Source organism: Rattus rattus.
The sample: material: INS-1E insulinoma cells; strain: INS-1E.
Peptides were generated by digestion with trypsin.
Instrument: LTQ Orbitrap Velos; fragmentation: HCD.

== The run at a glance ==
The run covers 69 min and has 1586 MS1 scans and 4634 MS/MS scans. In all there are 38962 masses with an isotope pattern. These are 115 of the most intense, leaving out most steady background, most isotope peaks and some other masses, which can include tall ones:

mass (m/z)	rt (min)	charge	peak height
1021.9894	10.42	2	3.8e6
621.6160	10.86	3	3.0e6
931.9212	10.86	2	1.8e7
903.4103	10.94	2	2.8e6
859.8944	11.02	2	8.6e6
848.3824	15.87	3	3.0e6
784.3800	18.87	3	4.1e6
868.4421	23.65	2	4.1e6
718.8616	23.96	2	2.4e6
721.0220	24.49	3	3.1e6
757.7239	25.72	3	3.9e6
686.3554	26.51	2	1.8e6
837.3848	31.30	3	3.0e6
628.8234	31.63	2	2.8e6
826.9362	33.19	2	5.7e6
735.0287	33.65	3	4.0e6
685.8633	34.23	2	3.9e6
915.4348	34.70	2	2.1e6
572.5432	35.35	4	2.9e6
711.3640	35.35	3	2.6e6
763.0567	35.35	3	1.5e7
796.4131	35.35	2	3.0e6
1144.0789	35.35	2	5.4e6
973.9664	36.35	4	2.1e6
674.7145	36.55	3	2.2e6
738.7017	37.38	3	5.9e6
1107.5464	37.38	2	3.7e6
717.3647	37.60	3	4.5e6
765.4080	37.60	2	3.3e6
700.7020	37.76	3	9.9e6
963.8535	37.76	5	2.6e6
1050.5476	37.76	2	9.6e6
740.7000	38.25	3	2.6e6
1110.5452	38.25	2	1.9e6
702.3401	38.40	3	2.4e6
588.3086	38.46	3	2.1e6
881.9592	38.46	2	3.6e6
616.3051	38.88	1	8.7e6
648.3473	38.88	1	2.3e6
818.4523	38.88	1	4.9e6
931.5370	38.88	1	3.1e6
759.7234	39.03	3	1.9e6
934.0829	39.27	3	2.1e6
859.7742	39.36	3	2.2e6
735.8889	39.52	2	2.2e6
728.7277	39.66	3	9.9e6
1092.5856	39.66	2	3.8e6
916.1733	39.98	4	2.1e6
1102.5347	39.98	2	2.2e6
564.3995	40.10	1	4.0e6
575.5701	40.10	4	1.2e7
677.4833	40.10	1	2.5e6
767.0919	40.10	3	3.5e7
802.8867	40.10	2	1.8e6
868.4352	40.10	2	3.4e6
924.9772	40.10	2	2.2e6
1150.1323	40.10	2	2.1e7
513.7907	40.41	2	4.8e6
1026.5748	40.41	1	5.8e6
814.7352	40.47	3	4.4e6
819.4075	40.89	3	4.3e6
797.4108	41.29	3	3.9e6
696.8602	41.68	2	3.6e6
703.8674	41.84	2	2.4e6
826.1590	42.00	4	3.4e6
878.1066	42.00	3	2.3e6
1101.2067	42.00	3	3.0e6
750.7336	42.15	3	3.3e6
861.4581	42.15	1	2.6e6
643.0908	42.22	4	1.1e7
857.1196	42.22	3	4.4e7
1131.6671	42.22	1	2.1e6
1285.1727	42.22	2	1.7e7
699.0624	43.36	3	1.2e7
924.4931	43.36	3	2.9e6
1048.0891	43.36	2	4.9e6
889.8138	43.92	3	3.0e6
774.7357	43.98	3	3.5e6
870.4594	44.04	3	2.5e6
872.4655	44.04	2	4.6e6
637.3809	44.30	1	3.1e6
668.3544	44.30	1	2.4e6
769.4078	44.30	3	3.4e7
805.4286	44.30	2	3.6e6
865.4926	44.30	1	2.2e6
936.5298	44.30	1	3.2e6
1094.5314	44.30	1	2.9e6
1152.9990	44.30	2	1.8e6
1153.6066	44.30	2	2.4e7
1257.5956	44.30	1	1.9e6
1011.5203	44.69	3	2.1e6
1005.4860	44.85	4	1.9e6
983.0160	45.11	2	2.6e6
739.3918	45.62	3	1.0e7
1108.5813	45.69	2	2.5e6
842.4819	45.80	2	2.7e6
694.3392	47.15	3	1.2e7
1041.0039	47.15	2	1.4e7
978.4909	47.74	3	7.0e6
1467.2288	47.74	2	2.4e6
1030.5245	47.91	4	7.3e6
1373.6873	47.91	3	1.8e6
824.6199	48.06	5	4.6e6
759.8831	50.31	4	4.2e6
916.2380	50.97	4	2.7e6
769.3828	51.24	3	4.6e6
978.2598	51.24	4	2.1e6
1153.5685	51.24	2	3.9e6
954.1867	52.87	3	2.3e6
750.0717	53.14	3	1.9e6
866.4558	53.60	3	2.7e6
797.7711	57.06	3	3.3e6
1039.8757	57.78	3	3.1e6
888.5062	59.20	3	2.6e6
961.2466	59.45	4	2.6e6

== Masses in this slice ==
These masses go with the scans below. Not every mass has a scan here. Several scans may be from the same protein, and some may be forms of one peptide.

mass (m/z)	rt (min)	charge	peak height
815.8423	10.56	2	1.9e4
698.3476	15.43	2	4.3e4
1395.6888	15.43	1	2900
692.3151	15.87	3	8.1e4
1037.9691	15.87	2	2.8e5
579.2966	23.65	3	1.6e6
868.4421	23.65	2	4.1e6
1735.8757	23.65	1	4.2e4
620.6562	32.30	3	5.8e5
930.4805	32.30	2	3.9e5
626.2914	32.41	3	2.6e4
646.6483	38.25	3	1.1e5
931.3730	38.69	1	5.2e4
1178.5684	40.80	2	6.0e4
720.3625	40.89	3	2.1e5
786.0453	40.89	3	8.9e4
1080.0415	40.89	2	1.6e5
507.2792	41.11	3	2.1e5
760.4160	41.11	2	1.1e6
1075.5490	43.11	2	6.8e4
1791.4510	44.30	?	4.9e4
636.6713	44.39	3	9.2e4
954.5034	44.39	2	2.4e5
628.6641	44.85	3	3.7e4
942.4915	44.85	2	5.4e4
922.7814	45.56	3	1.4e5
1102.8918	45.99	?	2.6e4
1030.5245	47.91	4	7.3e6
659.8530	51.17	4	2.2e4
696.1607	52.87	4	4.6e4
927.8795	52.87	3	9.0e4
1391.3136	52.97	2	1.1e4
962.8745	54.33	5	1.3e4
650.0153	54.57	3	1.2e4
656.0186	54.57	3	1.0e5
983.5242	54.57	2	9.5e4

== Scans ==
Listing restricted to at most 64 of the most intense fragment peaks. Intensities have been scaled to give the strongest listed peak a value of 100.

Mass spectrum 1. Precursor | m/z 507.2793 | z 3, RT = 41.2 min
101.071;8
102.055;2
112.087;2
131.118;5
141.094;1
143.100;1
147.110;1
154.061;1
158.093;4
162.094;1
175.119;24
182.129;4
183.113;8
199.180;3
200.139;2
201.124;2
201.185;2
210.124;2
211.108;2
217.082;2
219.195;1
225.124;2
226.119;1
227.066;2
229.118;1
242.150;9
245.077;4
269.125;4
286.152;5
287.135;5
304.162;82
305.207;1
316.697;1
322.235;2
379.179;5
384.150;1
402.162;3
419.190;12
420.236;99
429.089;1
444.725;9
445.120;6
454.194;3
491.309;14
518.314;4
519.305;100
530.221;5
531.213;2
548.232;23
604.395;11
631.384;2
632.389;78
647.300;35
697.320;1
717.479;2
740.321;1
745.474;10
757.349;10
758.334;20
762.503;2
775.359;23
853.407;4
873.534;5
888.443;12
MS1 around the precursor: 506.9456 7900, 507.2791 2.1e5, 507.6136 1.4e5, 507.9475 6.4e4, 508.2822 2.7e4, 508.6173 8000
Possible sequences:
1) (itraq8)-DVLLQVEDER (very high, 99%)
What each peak is: 101.07 (imm Q), 102.06 (imm E), 112.09 (imm R-NH3), 158.09 (y1-NH3), 175.12 (y1), 201.12 (int VE-CO), 211.11 (int VE-H2O), 217.08 (int ED-CO), 227.07 (int ED-H2O), 229.12 (int VE), 242.15 (int LQ), 245.08 (int ED), 286.15 (y2-H2O), 287.14 (y2-NH3), 304.16 (y2), 305.21 (whole tag), 379.18 (y6-H2O++), 402.16 (y3-NH3), 419.19 (y3), 420.24 (b1), 444.73 (y7++), 491.31 (a2), 519.31 (b2), 530.22 (y4-H2O), 548.23 (y4), 604.40 (a3), 632.39 (b3), 647.30 (y5), 717.48 (a4), 745.47 (b4), 757.35 (y6-H2O), 758.33 (y6-NH3), 775.36 (y6), 873.53 (b5), 888.44 (y7)

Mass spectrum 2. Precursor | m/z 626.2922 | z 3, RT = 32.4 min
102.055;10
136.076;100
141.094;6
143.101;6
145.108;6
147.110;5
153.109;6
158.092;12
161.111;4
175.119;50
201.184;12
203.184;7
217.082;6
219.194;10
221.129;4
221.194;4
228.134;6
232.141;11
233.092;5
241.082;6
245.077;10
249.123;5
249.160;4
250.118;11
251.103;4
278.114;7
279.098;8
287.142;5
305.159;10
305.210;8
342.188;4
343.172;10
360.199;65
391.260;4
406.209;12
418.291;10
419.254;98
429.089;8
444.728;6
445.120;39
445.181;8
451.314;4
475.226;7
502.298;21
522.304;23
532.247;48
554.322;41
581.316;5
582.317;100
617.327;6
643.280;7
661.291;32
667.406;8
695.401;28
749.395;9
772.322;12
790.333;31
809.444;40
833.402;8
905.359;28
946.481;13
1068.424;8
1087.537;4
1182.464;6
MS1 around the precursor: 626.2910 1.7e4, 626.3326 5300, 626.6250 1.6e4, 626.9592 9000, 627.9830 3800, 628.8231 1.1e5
Possible sequences:
1) (itraq8)-NYLNYDEEGDQGR (very high, 99%)
What each peak is: 102.06 (imm E), 136.08 (imm Y), 158.09 (y1-NH3), 175.12 (y1), 217.08 (int DE-CO), 228.13 (int LN), 232.14 (y2), 245.08 (int DE), 250.12 (int NY-CO), 251.10 (int YD-CO), 278.11 (int NY), 279.10 (int YD), 305.21 (whole tag), 342.19 (y3-H2O), 343.17 (y3-NH3), 360.20 (y3), 391.26 (a1), 419.25 (b1), 475.23 (y4), 532.25 (y5), 554.32 (a2), 582.32 (b2), 643.28 (y6-H2O), 661.29 (y6), 667.41 (a3), 695.40 (b3), 772.32 (y7-H2O), 790.33 (y7), 809.44 (b4), 905.36 (y8), 1068.42 (y9), 1087.54 (b6), 1182.46 (y10)

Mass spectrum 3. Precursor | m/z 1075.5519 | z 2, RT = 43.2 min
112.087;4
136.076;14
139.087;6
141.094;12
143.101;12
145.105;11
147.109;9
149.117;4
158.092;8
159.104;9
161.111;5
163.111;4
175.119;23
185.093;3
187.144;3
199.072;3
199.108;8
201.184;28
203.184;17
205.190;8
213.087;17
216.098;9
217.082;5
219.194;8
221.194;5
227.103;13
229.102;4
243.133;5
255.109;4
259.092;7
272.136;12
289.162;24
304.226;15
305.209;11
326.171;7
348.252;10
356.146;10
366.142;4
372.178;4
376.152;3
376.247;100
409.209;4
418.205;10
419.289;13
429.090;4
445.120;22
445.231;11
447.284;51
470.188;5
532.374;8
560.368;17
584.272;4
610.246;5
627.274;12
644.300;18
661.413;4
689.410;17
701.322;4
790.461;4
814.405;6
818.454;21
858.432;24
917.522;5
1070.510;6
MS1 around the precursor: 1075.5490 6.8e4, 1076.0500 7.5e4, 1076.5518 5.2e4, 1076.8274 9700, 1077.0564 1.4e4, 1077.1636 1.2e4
Possible sequences:
1) (itraq8)-AALEEVYPDLTPEENR (very high, 99%)
What each peak is: 112.09 (imm R-NH3), 136.08 (imm Y), 158.09 (y1-NH3), 175.12 (y1), 185.09 (int PD-CO), 199.11 (int TP), 213.09 (int PD), 227.10 (int PE), 243.13 (int LE), 259.09 (int EE), 272.14 (y2-NH3), 289.16 (y2), 305.21 (whole tag), 326.17 (int PDL), 348.25 (a1), 356.15 (int PEE), 372.18 (int LEE), 376.15 (int YPD), 376.25 (b1), 418.21 (y3), 419.29 (a2), 447.28 (b2), 470.19 (int PEEN), 532.37 (a3), 560.37 (b3), 627.27 (y5-NH3), 644.30 (y5), 661.41 (a4), 689.41 (b4), 790.46 (a5), 818.45 (b5), 858.43 (y7), 917.52 (b6), 1070.51 (y9)

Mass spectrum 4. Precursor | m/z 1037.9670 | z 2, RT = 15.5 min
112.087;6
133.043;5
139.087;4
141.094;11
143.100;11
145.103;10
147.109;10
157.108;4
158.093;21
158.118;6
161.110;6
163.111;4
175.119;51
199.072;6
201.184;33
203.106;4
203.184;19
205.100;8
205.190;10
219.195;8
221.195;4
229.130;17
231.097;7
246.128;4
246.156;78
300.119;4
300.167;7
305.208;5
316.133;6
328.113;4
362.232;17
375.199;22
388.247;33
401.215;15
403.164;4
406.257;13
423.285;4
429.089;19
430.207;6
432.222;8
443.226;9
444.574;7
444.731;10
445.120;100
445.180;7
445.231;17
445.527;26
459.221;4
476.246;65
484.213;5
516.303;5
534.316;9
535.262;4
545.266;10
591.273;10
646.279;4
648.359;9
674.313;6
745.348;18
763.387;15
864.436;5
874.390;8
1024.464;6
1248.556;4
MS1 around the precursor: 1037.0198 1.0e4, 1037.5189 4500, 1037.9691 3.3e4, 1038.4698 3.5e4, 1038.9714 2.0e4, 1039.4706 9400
Possible sequences:
1) (itraq8)-TQNDTC(cam)LEAM(ox)DTEAR (very high, 99%)
What each peak is: 112.09 (imm R-NH3), 133.04 (imm C(cam)), 157.11 (y1-H2O), 158.09 (y1-NH3), 175.12 (y1), 229.13 (y2-NH3), 246.16 (y2), 305.21 (whole tag), 375.20 (y3), 403.16 (int C(cam)LE), 406.26 (b1), 459.22 (y4-NH3), 476.25 (y4), 516.30 (b2-H2O), 534.32 (b2), 591.27 (y5), 648.36 (b3), 674.31 (y6-CH4SO), 745.35 (y7-CH4SO), 763.39 (b4), 864.44 (b5), 874.39 (y8-CH4SO), 1024.46 (b6), 1248.56 (y11-CH4SO)

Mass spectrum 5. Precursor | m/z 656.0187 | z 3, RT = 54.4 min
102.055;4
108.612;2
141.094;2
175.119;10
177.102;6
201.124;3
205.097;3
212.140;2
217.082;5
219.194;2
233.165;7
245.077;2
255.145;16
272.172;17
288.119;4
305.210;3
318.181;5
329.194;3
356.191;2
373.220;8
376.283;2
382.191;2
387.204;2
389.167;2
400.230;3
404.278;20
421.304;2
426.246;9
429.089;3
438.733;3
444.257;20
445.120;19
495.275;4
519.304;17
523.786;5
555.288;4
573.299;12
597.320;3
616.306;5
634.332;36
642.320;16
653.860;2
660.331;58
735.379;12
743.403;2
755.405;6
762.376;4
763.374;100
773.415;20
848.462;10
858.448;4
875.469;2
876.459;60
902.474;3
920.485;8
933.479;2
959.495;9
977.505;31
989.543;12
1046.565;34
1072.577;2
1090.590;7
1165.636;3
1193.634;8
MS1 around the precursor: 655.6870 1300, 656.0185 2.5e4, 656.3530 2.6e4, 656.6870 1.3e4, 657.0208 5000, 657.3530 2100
Possible sequences:
1) (itraq8)-VDDEILGFISEATPR (very high, 99%)
What each peak is: 102.06 (imm E), 175.12 (y1), 177.10 (int GF-CO), 201.12 (int IS), 205.10 (int GF), 217.08 (int SE), 245.08 (int DE), 255.15 (y2-NH3), 272.17 (y2), 288.12 (int SEA), 305.21 (whole tag), 318.18 (int LGF), 356.19 (y3-NH3), 373.22 (y3), 376.28 (a1), 389.17 (int SEAT), 404.28 (b1), 426.25 (y4-H2O), 444.26 (y4), 519.30 (b2), 555.29 (y5-H2O), 573.30 (y5), 634.33 (b3), 642.32 (y6-H2O), 660.33 (y6), 735.38 (a4), 755.41 (y7-H2O), 763.37 (b4), 773.42 (y7), 848.46 (a5), 858.45 (b5-H2O), 876.46 (b5), 902.47 (y8-H2O), 920.49 (y8), 959.50 (y9-H2O), 977.51 (y9), 989.54 (b6), 1046.57 (b7), 1072.58 (y10-H2O), 1090.59 (y10), 1165.64 (a8), 1193.63 (b8)

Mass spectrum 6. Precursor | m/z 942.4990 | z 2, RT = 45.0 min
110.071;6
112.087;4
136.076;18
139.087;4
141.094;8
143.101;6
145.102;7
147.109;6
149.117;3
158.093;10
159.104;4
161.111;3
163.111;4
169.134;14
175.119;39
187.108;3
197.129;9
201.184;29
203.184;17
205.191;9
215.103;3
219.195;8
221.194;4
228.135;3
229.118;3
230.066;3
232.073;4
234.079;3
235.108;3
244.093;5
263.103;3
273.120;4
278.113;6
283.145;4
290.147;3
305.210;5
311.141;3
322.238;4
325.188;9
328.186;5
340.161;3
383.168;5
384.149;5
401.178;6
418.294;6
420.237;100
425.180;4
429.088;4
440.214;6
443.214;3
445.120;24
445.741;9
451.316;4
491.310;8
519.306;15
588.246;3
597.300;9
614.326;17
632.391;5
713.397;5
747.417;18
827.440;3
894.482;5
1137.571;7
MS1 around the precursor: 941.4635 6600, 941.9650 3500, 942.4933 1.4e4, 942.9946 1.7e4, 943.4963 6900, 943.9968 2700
Possible sequences:
1) (itraq8)-DVLDFYNVPVQDR (high, 90%)
What each peak is: 112.09 (imm R-NH3), 136.08 (imm Y), 158.09 (y1-NH3), 169.13 (int VP-CO), 175.12 (y1), 197.13 (int VP), 228.14 (int VQ), 229.12 (int LD), 235.11 (int DF-CO), 244.09 (int QD), 263.10 (int DF), 273.12 (y2-NH3), 278.11 (int YN), 283.15 (int FY-CO), 290.15 (y2), 305.21 (whole tag), 311.14 (int FY), 325.19 (int PVQ), 328.19 (int VLD), 401.18 (y3-NH3), 420.24 (b1), 425.18 (int FYN), 440.21 (int PVQD), 491.31 (a2), 519.31 (b2), 597.30 (y5-NH3), 614.33 (y5), 632.39 (b3), 713.40 (y6), 747.42 (b4), 827.44 (y7), 894.48 (b5), 1137.57 (y9)

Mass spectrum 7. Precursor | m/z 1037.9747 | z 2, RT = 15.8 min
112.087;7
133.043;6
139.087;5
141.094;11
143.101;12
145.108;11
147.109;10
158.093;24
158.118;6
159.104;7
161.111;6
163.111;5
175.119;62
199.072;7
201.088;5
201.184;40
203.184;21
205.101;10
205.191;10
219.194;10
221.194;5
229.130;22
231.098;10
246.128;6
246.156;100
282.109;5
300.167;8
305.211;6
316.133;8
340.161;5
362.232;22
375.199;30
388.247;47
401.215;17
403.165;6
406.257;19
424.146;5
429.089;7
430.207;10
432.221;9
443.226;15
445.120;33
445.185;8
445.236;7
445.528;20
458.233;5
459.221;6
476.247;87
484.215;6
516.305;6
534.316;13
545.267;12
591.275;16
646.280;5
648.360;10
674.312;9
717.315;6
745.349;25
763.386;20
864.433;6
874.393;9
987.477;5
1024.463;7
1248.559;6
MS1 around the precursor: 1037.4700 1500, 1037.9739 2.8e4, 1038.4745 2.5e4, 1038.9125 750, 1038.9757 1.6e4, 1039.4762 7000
The same precursor as scan 4 and at about the same time. The peaks in common include scan 4's b4, b5, b6, y1, y2, y3, y4 and y5.
Possible sequences:
1) (itraq8)-TQNDTC(cam)LEAM(ox)DTEAR (high, 90%)
What each peak is: 112.09 (imm R-NH3), 133.04 (imm C(cam)), 158.09 (y1-NH3), 175.12 (y1), 201.09 (int EA), 229.13 (y2-NH3), 231.10 (int TE), 246.16 (y2), 305.21 (whole tag), 375.20 (y3), 403.17 (int C(cam)LE), 406.26 (b1), 458.23 (y4-H2O), 459.22 (y4-NH3), 476.25 (y4), 516.31 (b2-H2O), 534.32 (b2), 591.28 (y5), 648.36 (b3), 674.31 (y6-CH4SO), 745.35 (y7-CH4SO), 763.39 (b4), 864.43 (b5), 874.39 (y8-CH4SO), 987.48 (y9-CH4SO), 1024.46 (b6), 1248.56 (b8-H2O)

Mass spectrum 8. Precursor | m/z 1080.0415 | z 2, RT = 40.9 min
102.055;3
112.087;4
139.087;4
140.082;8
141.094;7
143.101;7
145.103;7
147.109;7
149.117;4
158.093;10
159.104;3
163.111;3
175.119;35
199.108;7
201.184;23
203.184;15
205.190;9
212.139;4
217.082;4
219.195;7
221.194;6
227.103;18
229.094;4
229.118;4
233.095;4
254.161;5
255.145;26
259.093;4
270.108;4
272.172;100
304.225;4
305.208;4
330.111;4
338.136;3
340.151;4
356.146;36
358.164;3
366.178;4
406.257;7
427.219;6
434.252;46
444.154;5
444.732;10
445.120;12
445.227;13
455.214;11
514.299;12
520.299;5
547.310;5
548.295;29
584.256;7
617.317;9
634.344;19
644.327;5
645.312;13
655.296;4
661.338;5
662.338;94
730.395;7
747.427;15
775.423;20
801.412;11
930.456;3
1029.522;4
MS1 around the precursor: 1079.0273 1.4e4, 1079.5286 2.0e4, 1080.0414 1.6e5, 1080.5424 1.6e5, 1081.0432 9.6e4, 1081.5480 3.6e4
Possible sequences:
1) (itraq8)-ENNIPEEVEASELEPR (very high, 99%)
What each peak is: 102.06 (imm E), 112.09 (imm R-NH3), 158.09 (y1-NH3), 175.12 (y1), 199.11 (int PE-CO), 217.08 (int SE), 227.10 (int PE), 229.09 (int NN), 229.12 (int EV), 254.16 (y2-H2O), 255.15 (y2-NH3), 259.09 (int EE), 272.17 (y2), 305.21 (whole tag), 338.14 (int PEE-H2O), 340.15 (int EEV-H2O), 356.15 (int PEE), 358.16 (int EEV), 406.26 (a1), 434.25 (b1), 455.21 (int PEEV), 514.30 (y4), 520.30 (a2), 548.30 (b2), 584.26 (int PEEVE), 634.34 (a3), 645.31 (b3-NH3), 655.30 (int PEEVEA), 662.34 (b3), 747.43 (a4), 775.42 (b4), 801.41 (y7), 930.46 (y8), 1029.52 (y9)

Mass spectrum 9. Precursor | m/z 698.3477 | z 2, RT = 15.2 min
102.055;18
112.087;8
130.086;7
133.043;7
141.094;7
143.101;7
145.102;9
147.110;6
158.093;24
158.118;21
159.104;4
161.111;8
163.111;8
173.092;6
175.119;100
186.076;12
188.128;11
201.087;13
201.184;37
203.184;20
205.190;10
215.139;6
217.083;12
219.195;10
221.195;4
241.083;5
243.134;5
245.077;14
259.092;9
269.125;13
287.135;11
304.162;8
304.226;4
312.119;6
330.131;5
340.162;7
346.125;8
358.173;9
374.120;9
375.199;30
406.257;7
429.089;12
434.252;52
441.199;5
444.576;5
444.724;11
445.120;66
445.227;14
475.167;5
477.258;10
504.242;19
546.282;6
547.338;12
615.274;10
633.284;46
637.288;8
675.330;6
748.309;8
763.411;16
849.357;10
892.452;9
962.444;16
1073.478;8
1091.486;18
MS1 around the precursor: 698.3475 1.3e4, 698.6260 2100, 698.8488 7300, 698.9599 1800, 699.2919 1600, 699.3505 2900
Possible sequences:
1) (itraq8)-ELTDEEAER (very high, 99%)
What each peak is: 102.06 (imm E), 112.09 (imm R-NH3), 158.09 (y1-NH3), 173.09 (int EA-CO), 175.12 (y1), 201.09 (int EA), 215.14 (int LT), 217.08 (int TD), 241.08 (int EE-H2O), 245.08 (int DE), 259.09 (int EE), 287.14 (y2-NH3), 304.16 (y2), 312.12 (int EEA-H2O), 330.13 (int EEA), 346.13 (int TDE), 358.17 (y3-NH3), 374.12 (int DEE), 375.20 (y3), 406.26 (a1), 434.25 (b1), 475.17 (int TDEE), 504.24 (y4), 547.34 (b2), 615.27 (y5-H2O), 633.28 (y5), 748.31 (y6), 763.41 (b4), 849.36 (y7), 892.45 (b5), 962.44 (y8)

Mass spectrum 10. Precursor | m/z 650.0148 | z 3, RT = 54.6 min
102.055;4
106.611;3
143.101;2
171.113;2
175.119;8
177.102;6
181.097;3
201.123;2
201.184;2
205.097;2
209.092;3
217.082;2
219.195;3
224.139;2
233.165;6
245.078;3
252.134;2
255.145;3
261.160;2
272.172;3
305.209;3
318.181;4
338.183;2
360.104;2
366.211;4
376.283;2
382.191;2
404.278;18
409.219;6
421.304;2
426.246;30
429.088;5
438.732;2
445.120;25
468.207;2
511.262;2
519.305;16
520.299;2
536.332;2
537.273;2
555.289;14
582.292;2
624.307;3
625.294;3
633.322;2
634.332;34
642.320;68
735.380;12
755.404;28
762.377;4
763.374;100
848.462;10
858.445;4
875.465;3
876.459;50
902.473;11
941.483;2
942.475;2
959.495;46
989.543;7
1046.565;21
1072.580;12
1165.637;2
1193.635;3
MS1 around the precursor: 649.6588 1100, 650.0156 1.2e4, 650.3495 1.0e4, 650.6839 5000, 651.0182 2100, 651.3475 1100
Compared with scan 5, the neutral mass is about 18.01 Da lighter. Shared peaks include scan 5's b3, b4, b5, b6, b7, b8, y1 and y2. Moved by the same mass: scan 5's y4 to 426.25, y5 to 555.29, y6 to 642.32, y7 to 755.40, y8 to 902.47.
Possible sequences:
1) (itraq8)-VDDEILGFISEAT(-h2o)PR (high, 90%)
What each peak is: 102.06 (imm E), 171.11 (int LG), 175.12 (y1), 177.10 (int GF-CO), 181.10 (int T(-h2o)P), 201.12 (int IS), 205.10 (int GF), 217.08 (int SE), 233.17 (int FI-CO), 245.08 (int DE), 252.13 (int AT(-h2o)P), 255.15 (y2-NH3), 261.16 (int FI), 272.17 (y2), 305.21 (whole tag), 318.18 (int LGF), 338.18 (y3-NH3), 360.10 (int DDE), 376.28 (a1), 404.28 (b1), 409.22 (y4-NH3), 426.25 (y4), 519.31 (b2), 537.27 (y5-H2O), 555.29 (y5), 624.31 (y6-H2O), 625.29 (y6-NH3), 634.33 (b3), 642.32 (y6), 735.38 (a4), 755.40 (y7), 763.37 (b4), 848.46 (a5), 858.45 (b5-H2O), 876.46 (b5), 902.47 (y8), 941.48 (y9-H2O), 942.48 (y9-NH3), 959.50 (y9), 989.54 (b6), 1046.57 (b7), 1072.58 (y10), 1165.64 (a8), 1193.64 (b8)

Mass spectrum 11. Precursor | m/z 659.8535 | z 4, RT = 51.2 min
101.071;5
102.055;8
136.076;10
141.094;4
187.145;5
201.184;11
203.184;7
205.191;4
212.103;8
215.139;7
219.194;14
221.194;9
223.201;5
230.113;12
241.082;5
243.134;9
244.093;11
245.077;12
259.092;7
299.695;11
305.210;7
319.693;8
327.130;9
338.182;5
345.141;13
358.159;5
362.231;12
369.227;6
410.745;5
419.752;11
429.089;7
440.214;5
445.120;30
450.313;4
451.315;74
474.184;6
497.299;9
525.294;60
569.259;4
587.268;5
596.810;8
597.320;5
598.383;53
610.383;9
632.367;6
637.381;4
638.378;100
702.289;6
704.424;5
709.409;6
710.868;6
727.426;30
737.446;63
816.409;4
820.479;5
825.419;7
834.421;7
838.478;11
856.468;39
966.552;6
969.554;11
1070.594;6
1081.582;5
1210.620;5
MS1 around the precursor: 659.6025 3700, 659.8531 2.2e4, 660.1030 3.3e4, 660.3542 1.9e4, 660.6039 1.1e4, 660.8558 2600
Possible sequences:
1) (itraq8)-GYLVTQDELDQTLEEFK(itraq8) (very high, 99%)
What each peak is: 101.07 (imm Q), 102.06 (imm E), 136.08 (imm Y), 187.15 (int TL-CO), 212.10 (int TQ-H2O), 215.14 (int TL), 230.11 (int TQ), 241.08 (int EE-H2O), 243.13 (int EL), 244.09 (int QD), 245.08 (int DE), 259.09 (int EE), 299.70 (y2++), 305.21 (whole tag), 327.13 (int TQD-H2O), 345.14 (int TQD), 358.16 (int DEL), 362.23 (b1), 451.32 (y1), 474.18 (int TQDE), 497.30 (a2), 525.29 (b2), 598.38 (y2), 610.38 (a3), 638.38 (b3), 709.41 (y3-H2O), 727.43 (y3), 737.45 (b4), 820.48 (b5-H2O), 856.47 (y4), 966.55 (b6), 969.55 (y5), 1070.59 (y6), 1081.58 (b7), 1210.62 (b8)

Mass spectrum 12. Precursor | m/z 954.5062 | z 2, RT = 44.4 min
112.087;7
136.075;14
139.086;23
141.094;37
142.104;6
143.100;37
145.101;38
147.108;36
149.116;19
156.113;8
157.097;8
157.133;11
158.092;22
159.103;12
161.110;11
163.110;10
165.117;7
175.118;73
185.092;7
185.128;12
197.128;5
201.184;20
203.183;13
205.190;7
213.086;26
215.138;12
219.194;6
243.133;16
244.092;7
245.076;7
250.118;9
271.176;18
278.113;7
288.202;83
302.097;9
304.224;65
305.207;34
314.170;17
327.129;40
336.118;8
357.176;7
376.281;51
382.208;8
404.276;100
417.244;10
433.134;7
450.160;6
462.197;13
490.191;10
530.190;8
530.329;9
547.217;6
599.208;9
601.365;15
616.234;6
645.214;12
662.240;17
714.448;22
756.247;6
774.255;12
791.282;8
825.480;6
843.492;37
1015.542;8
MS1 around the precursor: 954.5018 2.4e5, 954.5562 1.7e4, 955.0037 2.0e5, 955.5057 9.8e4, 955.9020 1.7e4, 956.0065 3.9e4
Possible sequences:
1) (itraq8)-VPDNYGDEIAIELR (very high, 99%)
What each peak is: 112.09 (imm R-NH3), 136.08 (imm Y), 158.09 (y1-NH3), 175.12 (y1), 271.18 (y2-NH3), 288.20 (y2), 302.10 (int GDE), 305.21 (whole tag), 314.17 (int EIA), 327.13 (int PDN), 336.12 (int YGD), 376.28 (a1), 404.28 (b1), 417.24 (y3), 450.16 (int DNYG), 490.19 (int PDNY), 530.33 (y4), 547.22 (int PDNYG), 601.37 (y5), 662.24 (int PDNYGD), 714.45 (y6), 825.48 (y7-H2O), 843.49 (y7), 1015.54 (y9)

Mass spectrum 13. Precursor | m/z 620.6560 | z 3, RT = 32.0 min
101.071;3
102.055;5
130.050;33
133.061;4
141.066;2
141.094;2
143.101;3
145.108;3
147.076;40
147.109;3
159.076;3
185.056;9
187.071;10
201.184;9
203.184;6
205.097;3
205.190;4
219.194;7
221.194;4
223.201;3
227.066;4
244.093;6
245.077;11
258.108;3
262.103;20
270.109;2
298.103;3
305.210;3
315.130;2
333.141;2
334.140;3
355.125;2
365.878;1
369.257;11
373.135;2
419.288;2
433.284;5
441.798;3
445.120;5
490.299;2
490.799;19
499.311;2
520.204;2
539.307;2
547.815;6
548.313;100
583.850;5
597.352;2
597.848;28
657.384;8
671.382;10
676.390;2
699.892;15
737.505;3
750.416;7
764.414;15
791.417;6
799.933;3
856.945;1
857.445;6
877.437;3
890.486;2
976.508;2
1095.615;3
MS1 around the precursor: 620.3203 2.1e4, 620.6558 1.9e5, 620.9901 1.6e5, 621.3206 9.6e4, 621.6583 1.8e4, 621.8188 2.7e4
Possible sequences:
1) (itraq8)-K(itraq8)QN(deam)DVFGEADQ (high, 95%)
What each peak is: 101.07 (imm Q), 102.06 (imm E), 130.05 (y1-NH3), 147.08 (y1), 159.08 (int GE-CO), 187.07 (int GE), 205.10 (int FG), 244.09 (y2-H2O), 245.08 (y2-NH3), 258.11 (int GEA), 262.10 (y2), 305.21 (whole tag), 315.13 (y3-H2O), 333.14 (y3), 334.14 (int FGE), 369.26 (b1++), 373.14 (int GEAD), 433.28 (b2++), 490.80 (b3++), 539.31 (b4-H2O++), 548.31 (b4++), 597.85 (b5++), 671.38 (b6++), 699.89 (b7++), 737.51 (b1), 764.41 (b8++), 791.42 (b9-NH3++), 799.93 (b9++), 857.45 (b10++), 1095.62 (b4)

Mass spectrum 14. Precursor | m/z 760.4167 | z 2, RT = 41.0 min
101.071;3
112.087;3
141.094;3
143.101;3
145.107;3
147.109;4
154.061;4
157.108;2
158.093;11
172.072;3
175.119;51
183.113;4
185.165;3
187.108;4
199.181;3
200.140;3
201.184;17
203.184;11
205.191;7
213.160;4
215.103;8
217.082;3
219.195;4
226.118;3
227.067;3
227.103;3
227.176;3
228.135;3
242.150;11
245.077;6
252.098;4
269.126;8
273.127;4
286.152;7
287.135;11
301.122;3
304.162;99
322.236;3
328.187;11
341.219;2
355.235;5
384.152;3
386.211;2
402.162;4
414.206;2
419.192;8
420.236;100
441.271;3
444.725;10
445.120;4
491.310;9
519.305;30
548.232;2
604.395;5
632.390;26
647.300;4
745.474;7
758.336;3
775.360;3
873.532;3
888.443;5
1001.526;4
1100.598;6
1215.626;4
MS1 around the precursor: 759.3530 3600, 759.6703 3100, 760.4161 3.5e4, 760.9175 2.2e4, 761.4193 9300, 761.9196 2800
Same neutral mass as scan 1, at another charge and at about the same time. The peaks in common include scan 1's y1, y2, y3, y4, y5, y6, y7 and y7++.
Possible sequences:
1) (itraq8)-DVLLQVEDER (very high, 99%)
What each peak is: 101.07 (imm Q), 112.09 (imm R-NH3), 157.11 (y1-H2O), 158.09 (y1-NH3), 175.12 (y1), 185.17 (int VL-CO), 199.18 (int LL-CO), 200.14 (int QV-CO), 213.16 (int VL), 217.08 (int ED-CO), 227.07 (int ED-H2O), 227.18 (int LL), 228.14 (int QV), 242.15 (int LQ), 245.08 (int ED), 286.15 (y2-H2O), 287.14 (y2-NH3), 304.16 (y2), 341.22 (int LQV), 355.24 (int LLQ), 402.16 (y3-NH3), 419.19 (y3), 420.24 (b1), 444.73 (y7++), 491.31 (a2), 519.31 (b2), 548.23 (y4), 604.40 (a3), 632.39 (b3), 647.30 (y5), 745.47 (b4), 758.34 (y6-NH3), 775.36 (y6), 873.53 (b5), 888.44 (y7), 1001.53 (y8), 1100.60 (y9)

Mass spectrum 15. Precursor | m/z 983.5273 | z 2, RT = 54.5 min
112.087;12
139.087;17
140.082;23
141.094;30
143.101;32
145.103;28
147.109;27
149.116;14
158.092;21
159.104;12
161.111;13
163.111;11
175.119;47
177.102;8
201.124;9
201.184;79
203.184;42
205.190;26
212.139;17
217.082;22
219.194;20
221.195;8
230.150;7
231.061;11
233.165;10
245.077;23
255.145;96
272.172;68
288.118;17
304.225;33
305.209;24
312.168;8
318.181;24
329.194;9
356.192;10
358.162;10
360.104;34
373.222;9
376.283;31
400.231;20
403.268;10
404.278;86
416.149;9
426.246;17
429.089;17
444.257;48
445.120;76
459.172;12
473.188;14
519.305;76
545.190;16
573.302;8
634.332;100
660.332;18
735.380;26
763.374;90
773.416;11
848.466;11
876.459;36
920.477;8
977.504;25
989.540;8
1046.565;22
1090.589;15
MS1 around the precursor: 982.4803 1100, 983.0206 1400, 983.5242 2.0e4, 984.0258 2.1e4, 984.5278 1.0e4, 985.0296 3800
The same neutral mass as scan 5, at another charge and at about the same time. Shared peaks include that scan's y3, y4, y5, y6, y7, y8, y9 and y10.
Possible sequences:
1) (itraq8)-VDDEILGFISEATPR (very high, 99%)
What each peak is: 112.09 (imm R-NH3), 158.09 (y1-NH3), 175.12 (y1), 201.12 (int IS), 217.08 (int SE), 231.06 (int DD), 245.08 (int DE), 255.15 (y2-NH3), 272.17 (y2), 288.12 (int SEA), 305.21 (whole tag), 318.18 (int LGF), 356.19 (y3-NH3), 358.16 (int DEI), 360.10 (int DDE), 373.22 (y3), 376.28 (a1), 404.28 (b1), 426.25 (y4-H2O), 444.26 (y4), 473.19 (int DDEI), 519.31 (b2), 573.30 (y5), 634.33 (b3), 660.33 (y6), 735.38 (a4), 763.37 (b4), 773.42 (y7), 848.47 (a5), 876.46 (b5), 920.48 (y8), 977.50 (y9), 989.54 (b6), 1046.57 (b7), 1090.59 (y10)

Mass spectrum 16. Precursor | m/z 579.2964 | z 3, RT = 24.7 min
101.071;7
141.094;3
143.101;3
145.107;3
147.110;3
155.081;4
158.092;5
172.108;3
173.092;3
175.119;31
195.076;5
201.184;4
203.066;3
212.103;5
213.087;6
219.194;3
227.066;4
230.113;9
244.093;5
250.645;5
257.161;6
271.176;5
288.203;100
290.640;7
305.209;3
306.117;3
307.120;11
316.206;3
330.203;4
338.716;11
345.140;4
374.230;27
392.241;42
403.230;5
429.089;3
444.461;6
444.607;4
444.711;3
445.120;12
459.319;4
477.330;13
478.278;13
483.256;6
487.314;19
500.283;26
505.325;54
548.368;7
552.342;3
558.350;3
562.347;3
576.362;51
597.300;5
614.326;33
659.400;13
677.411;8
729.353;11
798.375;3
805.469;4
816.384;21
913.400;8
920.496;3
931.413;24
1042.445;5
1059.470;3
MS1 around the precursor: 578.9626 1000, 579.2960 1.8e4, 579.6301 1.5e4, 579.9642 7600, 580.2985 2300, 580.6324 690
Possible sequences:
1) (itraq8)-SLATQDSDNPDLR (very high, 99%)
What each peak is: 101.07 (imm Q), 155.08 (int AT-H2O), 158.09 (y1-NH3), 173.09 (int AT), 175.12 (y1), 203.07 (int DS), 212.10 (int NP), 213.09 (int PD), 230.11 (int TQ), 244.09 (int QD), 250.65 (y4++), 271.18 (y2-NH3), 288.20 (y2), 305.21 (whole tag), 345.14 (int TQD), 392.24 (b1), 403.23 (y3), 477.33 (a2), 483.26 (y4-NH3), 487.31 (b2-H2O), 500.28 (y4), 505.33 (b2), 548.37 (a3), 558.35 (b3-H2O), 576.36 (b3), 597.30 (y5-NH3), 614.33 (y5), 659.40 (b4-H2O), 677.41 (b4), 729.35 (y6), 798.38 (y7-H2O), 805.47 (b5), 816.38 (y7), 913.40 (y8-H2O), 920.50 (b6), 931.41 (y8), 1042.45 (y9-NH3), 1059.47 (y9)

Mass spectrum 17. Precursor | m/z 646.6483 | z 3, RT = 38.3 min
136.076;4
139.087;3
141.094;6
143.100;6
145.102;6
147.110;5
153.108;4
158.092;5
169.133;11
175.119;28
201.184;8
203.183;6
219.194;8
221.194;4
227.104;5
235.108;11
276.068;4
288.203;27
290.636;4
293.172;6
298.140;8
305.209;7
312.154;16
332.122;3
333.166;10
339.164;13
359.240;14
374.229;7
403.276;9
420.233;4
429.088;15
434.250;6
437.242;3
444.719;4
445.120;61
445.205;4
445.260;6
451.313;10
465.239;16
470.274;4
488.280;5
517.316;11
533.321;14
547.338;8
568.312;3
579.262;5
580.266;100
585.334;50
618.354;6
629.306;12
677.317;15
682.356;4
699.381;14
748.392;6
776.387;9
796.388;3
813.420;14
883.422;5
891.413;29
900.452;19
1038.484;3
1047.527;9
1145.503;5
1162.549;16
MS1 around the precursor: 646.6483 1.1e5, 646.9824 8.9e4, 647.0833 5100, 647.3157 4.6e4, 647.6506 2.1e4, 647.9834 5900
Possible sequences:
1) (itraq8)-C(cam)DPVDFSNNPEALR (very high, 99%)
What each peak is: 158.09 (y1-NH3), 175.12 (y1), 227.10 (int PE), 235.11 (int FS), 288.20 (y2), 293.17 (y5++), 298.14 (int PEA), 305.21 (whole tag), 312.15 (int DPV), 359.24 (y3), 437.24 (a1), 465.24 (b1), 470.27 (y4-H2O), 488.28 (y4), 568.31 (y5-NH3), 580.27 (b2), 585.33 (y5), 677.32 (b3), 682.36 (y6-NH3), 699.38 (y6), 748.39 (a4), 776.39 (b4), 796.39 (y7-NH3), 813.42 (y7), 883.42 (y8-NH3), 891.41 (b5), 900.45 (y8), 1038.48 (b6), 1047.53 (y9), 1145.50 (y10-NH3), 1162.55 (y10)

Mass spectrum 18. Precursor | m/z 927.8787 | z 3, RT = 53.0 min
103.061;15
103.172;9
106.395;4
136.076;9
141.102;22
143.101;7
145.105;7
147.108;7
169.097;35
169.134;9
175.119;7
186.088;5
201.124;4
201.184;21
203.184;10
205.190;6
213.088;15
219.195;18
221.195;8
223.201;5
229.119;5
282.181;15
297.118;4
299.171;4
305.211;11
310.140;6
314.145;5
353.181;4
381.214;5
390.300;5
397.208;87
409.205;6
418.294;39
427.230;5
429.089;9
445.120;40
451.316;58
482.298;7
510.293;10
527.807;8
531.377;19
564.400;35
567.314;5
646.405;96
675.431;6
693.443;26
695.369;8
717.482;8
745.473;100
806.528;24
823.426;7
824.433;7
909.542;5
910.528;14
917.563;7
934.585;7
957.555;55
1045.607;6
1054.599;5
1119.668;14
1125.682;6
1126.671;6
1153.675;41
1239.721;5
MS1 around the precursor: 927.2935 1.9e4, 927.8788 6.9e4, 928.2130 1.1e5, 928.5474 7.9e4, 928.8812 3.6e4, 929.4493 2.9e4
Possible sequences:
1) (itraq8)-LIDVPDPVPALDLGQQLEIK(itraq8) (very high, 99%)
What each peak is: 141.10 (int PA-CO), 169.10 (int PA), 186.09 (int GQ), 201.12 (int ID-CO), 213.09 (int PD), 229.12 (int ID), 282.18 (int PAL), 299.17 (int LGQ), 305.21 (whole tag), 310.14 (int PDP), 314.15 (int GQQ), 390.30 (a1), 397.21 (int PALD), 409.21 (int VPDP), 418.29 (b1), 427.23 (int LGQQ), 451.32 (y1), 510.29 (int PALDL), 531.38 (b2), 564.40 (y2), 567.31 (int PALDLG), 646.41 (b3), 675.43 (y3-H2O), 693.44 (y3), 717.48 (a4), 745.47 (b4), 806.53 (y4), 917.56 (y5-NH3), 934.59 (y5), 957.56 (b6), 1045.61 (y6-NH3), 1054.60 (b7), 1119.67 (y7), 1125.68 (a8), 1126.67 (a8 M+1), 1153.68 (b8)

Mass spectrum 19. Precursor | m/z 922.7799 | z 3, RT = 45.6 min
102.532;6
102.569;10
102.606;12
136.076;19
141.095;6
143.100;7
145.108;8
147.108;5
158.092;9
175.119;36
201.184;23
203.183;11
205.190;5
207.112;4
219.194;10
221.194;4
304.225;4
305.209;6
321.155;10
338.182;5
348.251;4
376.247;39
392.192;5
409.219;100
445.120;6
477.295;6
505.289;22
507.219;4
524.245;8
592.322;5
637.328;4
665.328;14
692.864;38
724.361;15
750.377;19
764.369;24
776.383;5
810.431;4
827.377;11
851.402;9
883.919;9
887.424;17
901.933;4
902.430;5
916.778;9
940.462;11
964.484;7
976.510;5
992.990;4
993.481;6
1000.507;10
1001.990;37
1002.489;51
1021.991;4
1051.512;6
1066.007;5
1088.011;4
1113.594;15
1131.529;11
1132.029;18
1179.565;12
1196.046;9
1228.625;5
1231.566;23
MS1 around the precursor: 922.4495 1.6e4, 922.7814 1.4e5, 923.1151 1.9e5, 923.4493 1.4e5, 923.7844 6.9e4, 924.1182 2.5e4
Possible sequences:
1) (itraq8)-AESGDSLSSEDRDLLYSIDAYR (very high, 99%)
What each peak is: 136.08 (imm Y), 158.09 (y1-NH3), 175.12 (y1), 305.21 (whole tag), 321.16 (y2-NH3), 338.18 (y2), 348.25 (a1), 376.25 (b1), 392.19 (y3-NH3), 409.22 (y3), 477.30 (a2), 505.29 (b2), 507.22 (y4-NH3), 524.25 (y4), 592.32 (b3), 637.33 (y5), 692.86 (y11++), 724.36 (y6), 750.38 (y12++), 764.37 (b5), 827.38 (b13++), 851.40 (b6), 883.92 (b14++), 887.42 (y7), 901.93 (y15++), 902.43 (y15++ M+1), 916.78 (precursor-H2O+++), 940.46 (b15++), 964.48 (b7), 992.99 (y17-H2O++), 993.48 (y17-NH3++), 1000.51 (y8), 1001.99 (y17++), 1002.49 (y17++ M+1), 1021.99 (b16++), 1051.51 (b8), 1088.01 (y19++), 1113.59 (y9), 1131.53 (y20++), 1132.03 (y20++ M+1), 1179.57 (b19++), 1196.05 (y21++), 1228.63 (y10)

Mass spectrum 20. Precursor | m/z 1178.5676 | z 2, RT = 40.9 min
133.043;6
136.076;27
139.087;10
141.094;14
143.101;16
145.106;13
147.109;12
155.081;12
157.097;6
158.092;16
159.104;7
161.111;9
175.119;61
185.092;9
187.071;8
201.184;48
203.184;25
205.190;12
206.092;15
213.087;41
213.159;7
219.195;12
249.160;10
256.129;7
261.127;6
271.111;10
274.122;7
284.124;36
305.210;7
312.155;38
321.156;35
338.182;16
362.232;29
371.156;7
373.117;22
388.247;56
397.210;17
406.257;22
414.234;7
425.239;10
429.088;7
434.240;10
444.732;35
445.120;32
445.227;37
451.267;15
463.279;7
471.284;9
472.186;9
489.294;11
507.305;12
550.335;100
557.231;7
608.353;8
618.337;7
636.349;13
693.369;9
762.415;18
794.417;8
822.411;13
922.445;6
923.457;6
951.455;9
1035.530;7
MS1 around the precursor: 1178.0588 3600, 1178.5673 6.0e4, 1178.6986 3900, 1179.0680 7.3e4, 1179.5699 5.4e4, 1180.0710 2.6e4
Possible sequences:
1) (itraq8)-TTEGEESPGELC(cam)PDVLYR (very high, 99%)
What each peak is: 133.04 (imm C(cam)), 136.08 (imm Y), 158.09 (y1-NH3), 175.12 (y1), 284.12 (int PGE), 305.21 (whole tag), 312.16 (int PDV), 321.16 (y2-NH3), 338.18 (y2), 371.16 (int ESPG), 373.12 (int C(cam)PD), 397.21 (int PGEL), 406.26 (b1), 425.24 (int PDVL), 434.24 (y3-NH3), 451.27 (y3), 472.19 (int C(cam)PDV), 489.29 (b2-H2O), 507.31 (b2), 550.34 (y4), 557.23 (int PGELC(cam)), 608.35 (a3), 618.34 (b3-H2O), 636.35 (b3), 693.37 (b4), 762.42 (y6), 794.42 (a5), 822.41 (b5), 922.45 (y7), 923.46 (a6), 951.46 (b6), 1035.53 (y8)

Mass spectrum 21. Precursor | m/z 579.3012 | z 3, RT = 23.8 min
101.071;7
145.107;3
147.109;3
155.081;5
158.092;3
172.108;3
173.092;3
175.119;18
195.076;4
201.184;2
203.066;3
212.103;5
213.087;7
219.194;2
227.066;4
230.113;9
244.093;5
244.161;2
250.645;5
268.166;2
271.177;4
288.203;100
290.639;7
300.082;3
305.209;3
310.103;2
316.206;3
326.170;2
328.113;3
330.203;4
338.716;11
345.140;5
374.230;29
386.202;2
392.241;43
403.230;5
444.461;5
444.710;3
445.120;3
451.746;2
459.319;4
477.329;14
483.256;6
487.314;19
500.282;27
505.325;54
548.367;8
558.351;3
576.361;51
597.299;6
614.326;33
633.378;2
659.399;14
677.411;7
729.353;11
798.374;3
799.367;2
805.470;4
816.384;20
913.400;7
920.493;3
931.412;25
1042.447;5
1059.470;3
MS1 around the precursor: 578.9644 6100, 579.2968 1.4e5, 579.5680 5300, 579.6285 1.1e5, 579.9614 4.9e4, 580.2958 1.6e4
The same precursor as scan 16. The peaks in common include that scan's y3, y4, y4++, y5, y6, y7, y8 and y9.
Possible sequences:
1) (itraq8)-SLATQDSDNPDLR (high, 90%)
What each peak is: 101.07 (imm Q), 155.08 (int AT-H2O), 158.09 (y1-NH3), 173.09 (int AT), 175.12 (y1), 203.07 (int DS), 212.10 (int NP), 213.09 (int PD), 230.11 (int TQ), 244.09 (int QD), 250.65 (y4++), 271.18 (y2-NH3), 288.20 (y2), 305.21 (whole tag), 326.17 (int PDL), 345.14 (int TQD), 386.20 (y3-NH3), 392.24 (b1), 403.23 (y3), 477.33 (a2), 483.26 (y4-NH3), 487.31 (b2-H2O), 500.28 (y4), 505.33 (b2), 548.37 (a3), 558.35 (b3-H2O), 576.36 (b3), 597.30 (y5-NH3), 614.33 (y5), 659.40 (b4-H2O), 677.41 (b4), 729.35 (y6), 798.37 (y7-H2O), 799.37 (y7-H2O M+1), 805.47 (b5), 816.38 (y7), 913.40 (y8-H2O), 920.49 (b6), 931.41 (y8), 1042.45 (y9-NH3), 1059.47 (y9)

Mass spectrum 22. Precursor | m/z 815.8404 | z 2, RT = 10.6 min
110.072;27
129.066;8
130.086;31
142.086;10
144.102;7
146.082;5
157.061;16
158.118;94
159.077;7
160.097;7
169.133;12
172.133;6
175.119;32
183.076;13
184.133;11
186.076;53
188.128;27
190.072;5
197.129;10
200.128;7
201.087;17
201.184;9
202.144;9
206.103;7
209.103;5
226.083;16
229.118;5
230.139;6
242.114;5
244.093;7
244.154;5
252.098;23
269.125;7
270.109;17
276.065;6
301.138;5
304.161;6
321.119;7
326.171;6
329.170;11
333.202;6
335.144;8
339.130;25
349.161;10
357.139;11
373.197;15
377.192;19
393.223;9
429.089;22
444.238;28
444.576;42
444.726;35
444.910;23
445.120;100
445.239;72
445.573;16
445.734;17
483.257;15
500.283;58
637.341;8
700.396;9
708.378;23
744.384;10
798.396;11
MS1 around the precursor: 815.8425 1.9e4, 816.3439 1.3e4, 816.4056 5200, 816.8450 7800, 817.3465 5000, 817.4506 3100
Possible sequences:
1) (ac)-ASSSASDC(cam)DAHPVER (high, 90%)
What each peak is: 110.07 (imm H), 175.12 (y1), 183.08 (b2-H2O), 201.09 (b2), 270.11 (b3-H2O), 304.16 (y2), 357.14 (b4-H2O), 483.26 (y4-NH3), 500.28 (y4), 637.34 (y5), 708.38 (y6)

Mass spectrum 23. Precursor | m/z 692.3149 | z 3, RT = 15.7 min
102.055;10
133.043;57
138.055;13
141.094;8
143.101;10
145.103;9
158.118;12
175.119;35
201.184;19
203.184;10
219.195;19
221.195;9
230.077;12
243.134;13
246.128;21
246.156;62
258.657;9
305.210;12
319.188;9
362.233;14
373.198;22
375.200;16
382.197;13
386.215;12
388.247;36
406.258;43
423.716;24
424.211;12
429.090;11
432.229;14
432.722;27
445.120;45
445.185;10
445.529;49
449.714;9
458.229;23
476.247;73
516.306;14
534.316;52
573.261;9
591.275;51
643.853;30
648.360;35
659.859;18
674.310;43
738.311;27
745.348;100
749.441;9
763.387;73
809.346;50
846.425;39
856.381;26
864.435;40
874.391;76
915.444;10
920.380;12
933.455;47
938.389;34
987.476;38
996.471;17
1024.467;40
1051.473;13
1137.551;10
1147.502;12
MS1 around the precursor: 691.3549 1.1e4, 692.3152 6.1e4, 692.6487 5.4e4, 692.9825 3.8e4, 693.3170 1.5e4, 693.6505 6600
Same neutral mass as scan 4, at another charge and at about the same time. Recurring here: that scan's b4, b5, b6, y1, y2, y3, y4 and y5.
Possible sequences:
1) (itraq8)-TQNDTC(cam)LEAM(ox)DTEAR (very high, 99%)
What each peak is: 102.06 (imm E), 133.04 (imm C(cam)), 175.12 (y1), 230.08 (int ND), 243.13 (int LE), 246.16 (y2), 305.21 (whole tag), 375.20 (y3), 406.26 (b1), 458.23 (y4-H2O), 476.25 (y4), 516.31 (b2-H2O), 534.32 (b2), 573.26 (y5-H2O), 591.28 (y5), 648.36 (b3), 674.31 (y6-CH4SO), 738.31 (y6), 745.35 (y7-CH4SO), 763.39 (b4), 809.35 (y7), 846.43 (b5-H2O), 864.44 (b5), 874.39 (y8-CH4SO), 920.38 (y8-H2O), 938.39 (y8), 987.48 (y9-CH4SO), 996.47 (a6), 1024.47 (b6), 1051.47 (y9), 1137.55 (b7), 1147.50 (y10-CH4SO)

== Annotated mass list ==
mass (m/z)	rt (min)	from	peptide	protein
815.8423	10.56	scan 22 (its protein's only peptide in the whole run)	(ac)-ASSSASDC(cam)DAHPVER	Mtm1 (rests on one peptide)
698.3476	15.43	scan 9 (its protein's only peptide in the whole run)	(itraq8)-ELTDEEAER	Nudc (rests on one peptide)
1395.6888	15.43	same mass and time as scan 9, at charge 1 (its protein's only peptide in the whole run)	(itraq8)-ELTDEEAER	Nudc (rests on one peptide)
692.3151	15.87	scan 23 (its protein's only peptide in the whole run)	(itraq8)-TQNDTC(cam)LEAM(ox)DTEAR	Fam135a (rests on one peptide)
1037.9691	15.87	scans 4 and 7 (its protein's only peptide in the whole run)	(itraq8)-TQNDTC(cam)LEAM(ox)DTEAR	Fam135a (rests on one peptide)
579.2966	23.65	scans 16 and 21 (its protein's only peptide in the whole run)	(itraq8)-SLATQDSDNPDLR	Ap1b1 (or a close relative) (rests on one peptide)
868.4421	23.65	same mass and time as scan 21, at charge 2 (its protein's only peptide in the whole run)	(itraq8)-SLATQDSDNPDLR	Ap1b1 (or a close relative) (rests on one peptide)
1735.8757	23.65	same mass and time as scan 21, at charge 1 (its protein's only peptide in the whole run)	(itraq8)-SLATQDSDNPDLR	Ap1b1 (or a close relative) (rests on one peptide)
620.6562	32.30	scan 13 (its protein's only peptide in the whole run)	(itraq8)-K(itraq8)QN(deam)DVFGEADQ	Gdi1 (rests on one peptide)
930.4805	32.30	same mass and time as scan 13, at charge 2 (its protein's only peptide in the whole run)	(itraq8)-K(itraq8)QN(deam)DVFGEADQ	Gdi1 (rests on one peptide)
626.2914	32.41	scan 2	(itraq8)-NYLNYDEEGDQGR	Chgb
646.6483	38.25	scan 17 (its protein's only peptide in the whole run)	(itraq8)-C(cam)DPVDFSNNPEALR	Elovl1 (rests on one peptide)
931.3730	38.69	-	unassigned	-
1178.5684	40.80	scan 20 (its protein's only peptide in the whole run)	(itraq8)-TTEGEESPGELC(cam)PDVLYR	Msto1 (rests on one peptide)
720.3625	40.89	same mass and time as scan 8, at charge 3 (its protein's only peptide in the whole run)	(itraq8)-ENNIPEEVEASELEPR	Pcif1 (rests on one peptide)
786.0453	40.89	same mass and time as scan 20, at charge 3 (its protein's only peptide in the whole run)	(itraq8)-TTEGEESPGELC(cam)PDVLYR	Msto1 (rests on one peptide)
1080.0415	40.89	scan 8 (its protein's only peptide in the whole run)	(itraq8)-ENNIPEEVEASELEPR	Pcif1 (rests on one peptide)
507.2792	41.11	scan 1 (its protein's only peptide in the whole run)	(itraq8)-DVLLQVEDER	Myh9 (rests on one peptide)
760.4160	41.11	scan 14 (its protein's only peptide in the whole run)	(itraq8)-DVLLQVEDER	Myh9 (rests on one peptide)
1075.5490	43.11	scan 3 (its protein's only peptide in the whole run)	(itraq8)-AALEEVYPDLTPEENR	Xrn2 (rests on one peptide)
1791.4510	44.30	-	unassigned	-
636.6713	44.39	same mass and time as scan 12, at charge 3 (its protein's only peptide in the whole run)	(itraq8)-VPDNYGDEIAIELR	Upf1 (rests on one peptide)
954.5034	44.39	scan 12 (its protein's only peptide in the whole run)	(itraq8)-VPDNYGDEIAIELR	Upf1 (rests on one peptide)
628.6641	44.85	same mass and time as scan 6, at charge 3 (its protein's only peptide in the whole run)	(itraq8)-DVLDFYNVPVQDR	Large ribosomal subunit protein mL50 (A0A8I6AF38) (rests on one peptide)
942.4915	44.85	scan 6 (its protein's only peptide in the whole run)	(itraq8)-DVLDFYNVPVQDR	Large ribosomal subunit protein mL50 (A0A8I6AF38) (rests on one peptide)
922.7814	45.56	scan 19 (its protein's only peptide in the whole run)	(itraq8)-AESGDSLSSEDRDLLYSIDAYR	Anln (rests on one peptide)
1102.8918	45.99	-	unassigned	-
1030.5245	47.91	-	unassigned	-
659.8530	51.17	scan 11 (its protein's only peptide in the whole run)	(itraq8)-GYLVTQDELDQTLEEFK(itraq8)	Polr2e (rests on one peptide)
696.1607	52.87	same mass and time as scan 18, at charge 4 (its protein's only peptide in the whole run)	(itraq8)-LIDVPDPVPALDLGQQLEIK(itraq8)	Cux1 (rests on one peptide)
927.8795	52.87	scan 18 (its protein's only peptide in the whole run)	(itraq8)-LIDVPDPVPALDLGQQLEIK(itraq8)	Cux1 (rests on one peptide)
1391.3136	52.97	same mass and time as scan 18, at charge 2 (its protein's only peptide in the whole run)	(itraq8)-LIDVPDPVPALDLGQQLEIK(itraq8)	Cux1 (rests on one peptide)
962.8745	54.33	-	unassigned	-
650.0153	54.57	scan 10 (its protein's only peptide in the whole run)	(itraq8)-VDDEILGFISEAT(-h2o)PR	Tmpo (rests on one peptide)
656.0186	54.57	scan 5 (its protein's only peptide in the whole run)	(itraq8)-VDDEILGFISEATPR	Tmpo (rests on one peptide)
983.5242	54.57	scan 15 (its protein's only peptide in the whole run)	(itraq8)-VDDEILGFISEATPR	Tmpo (rests on one peptide)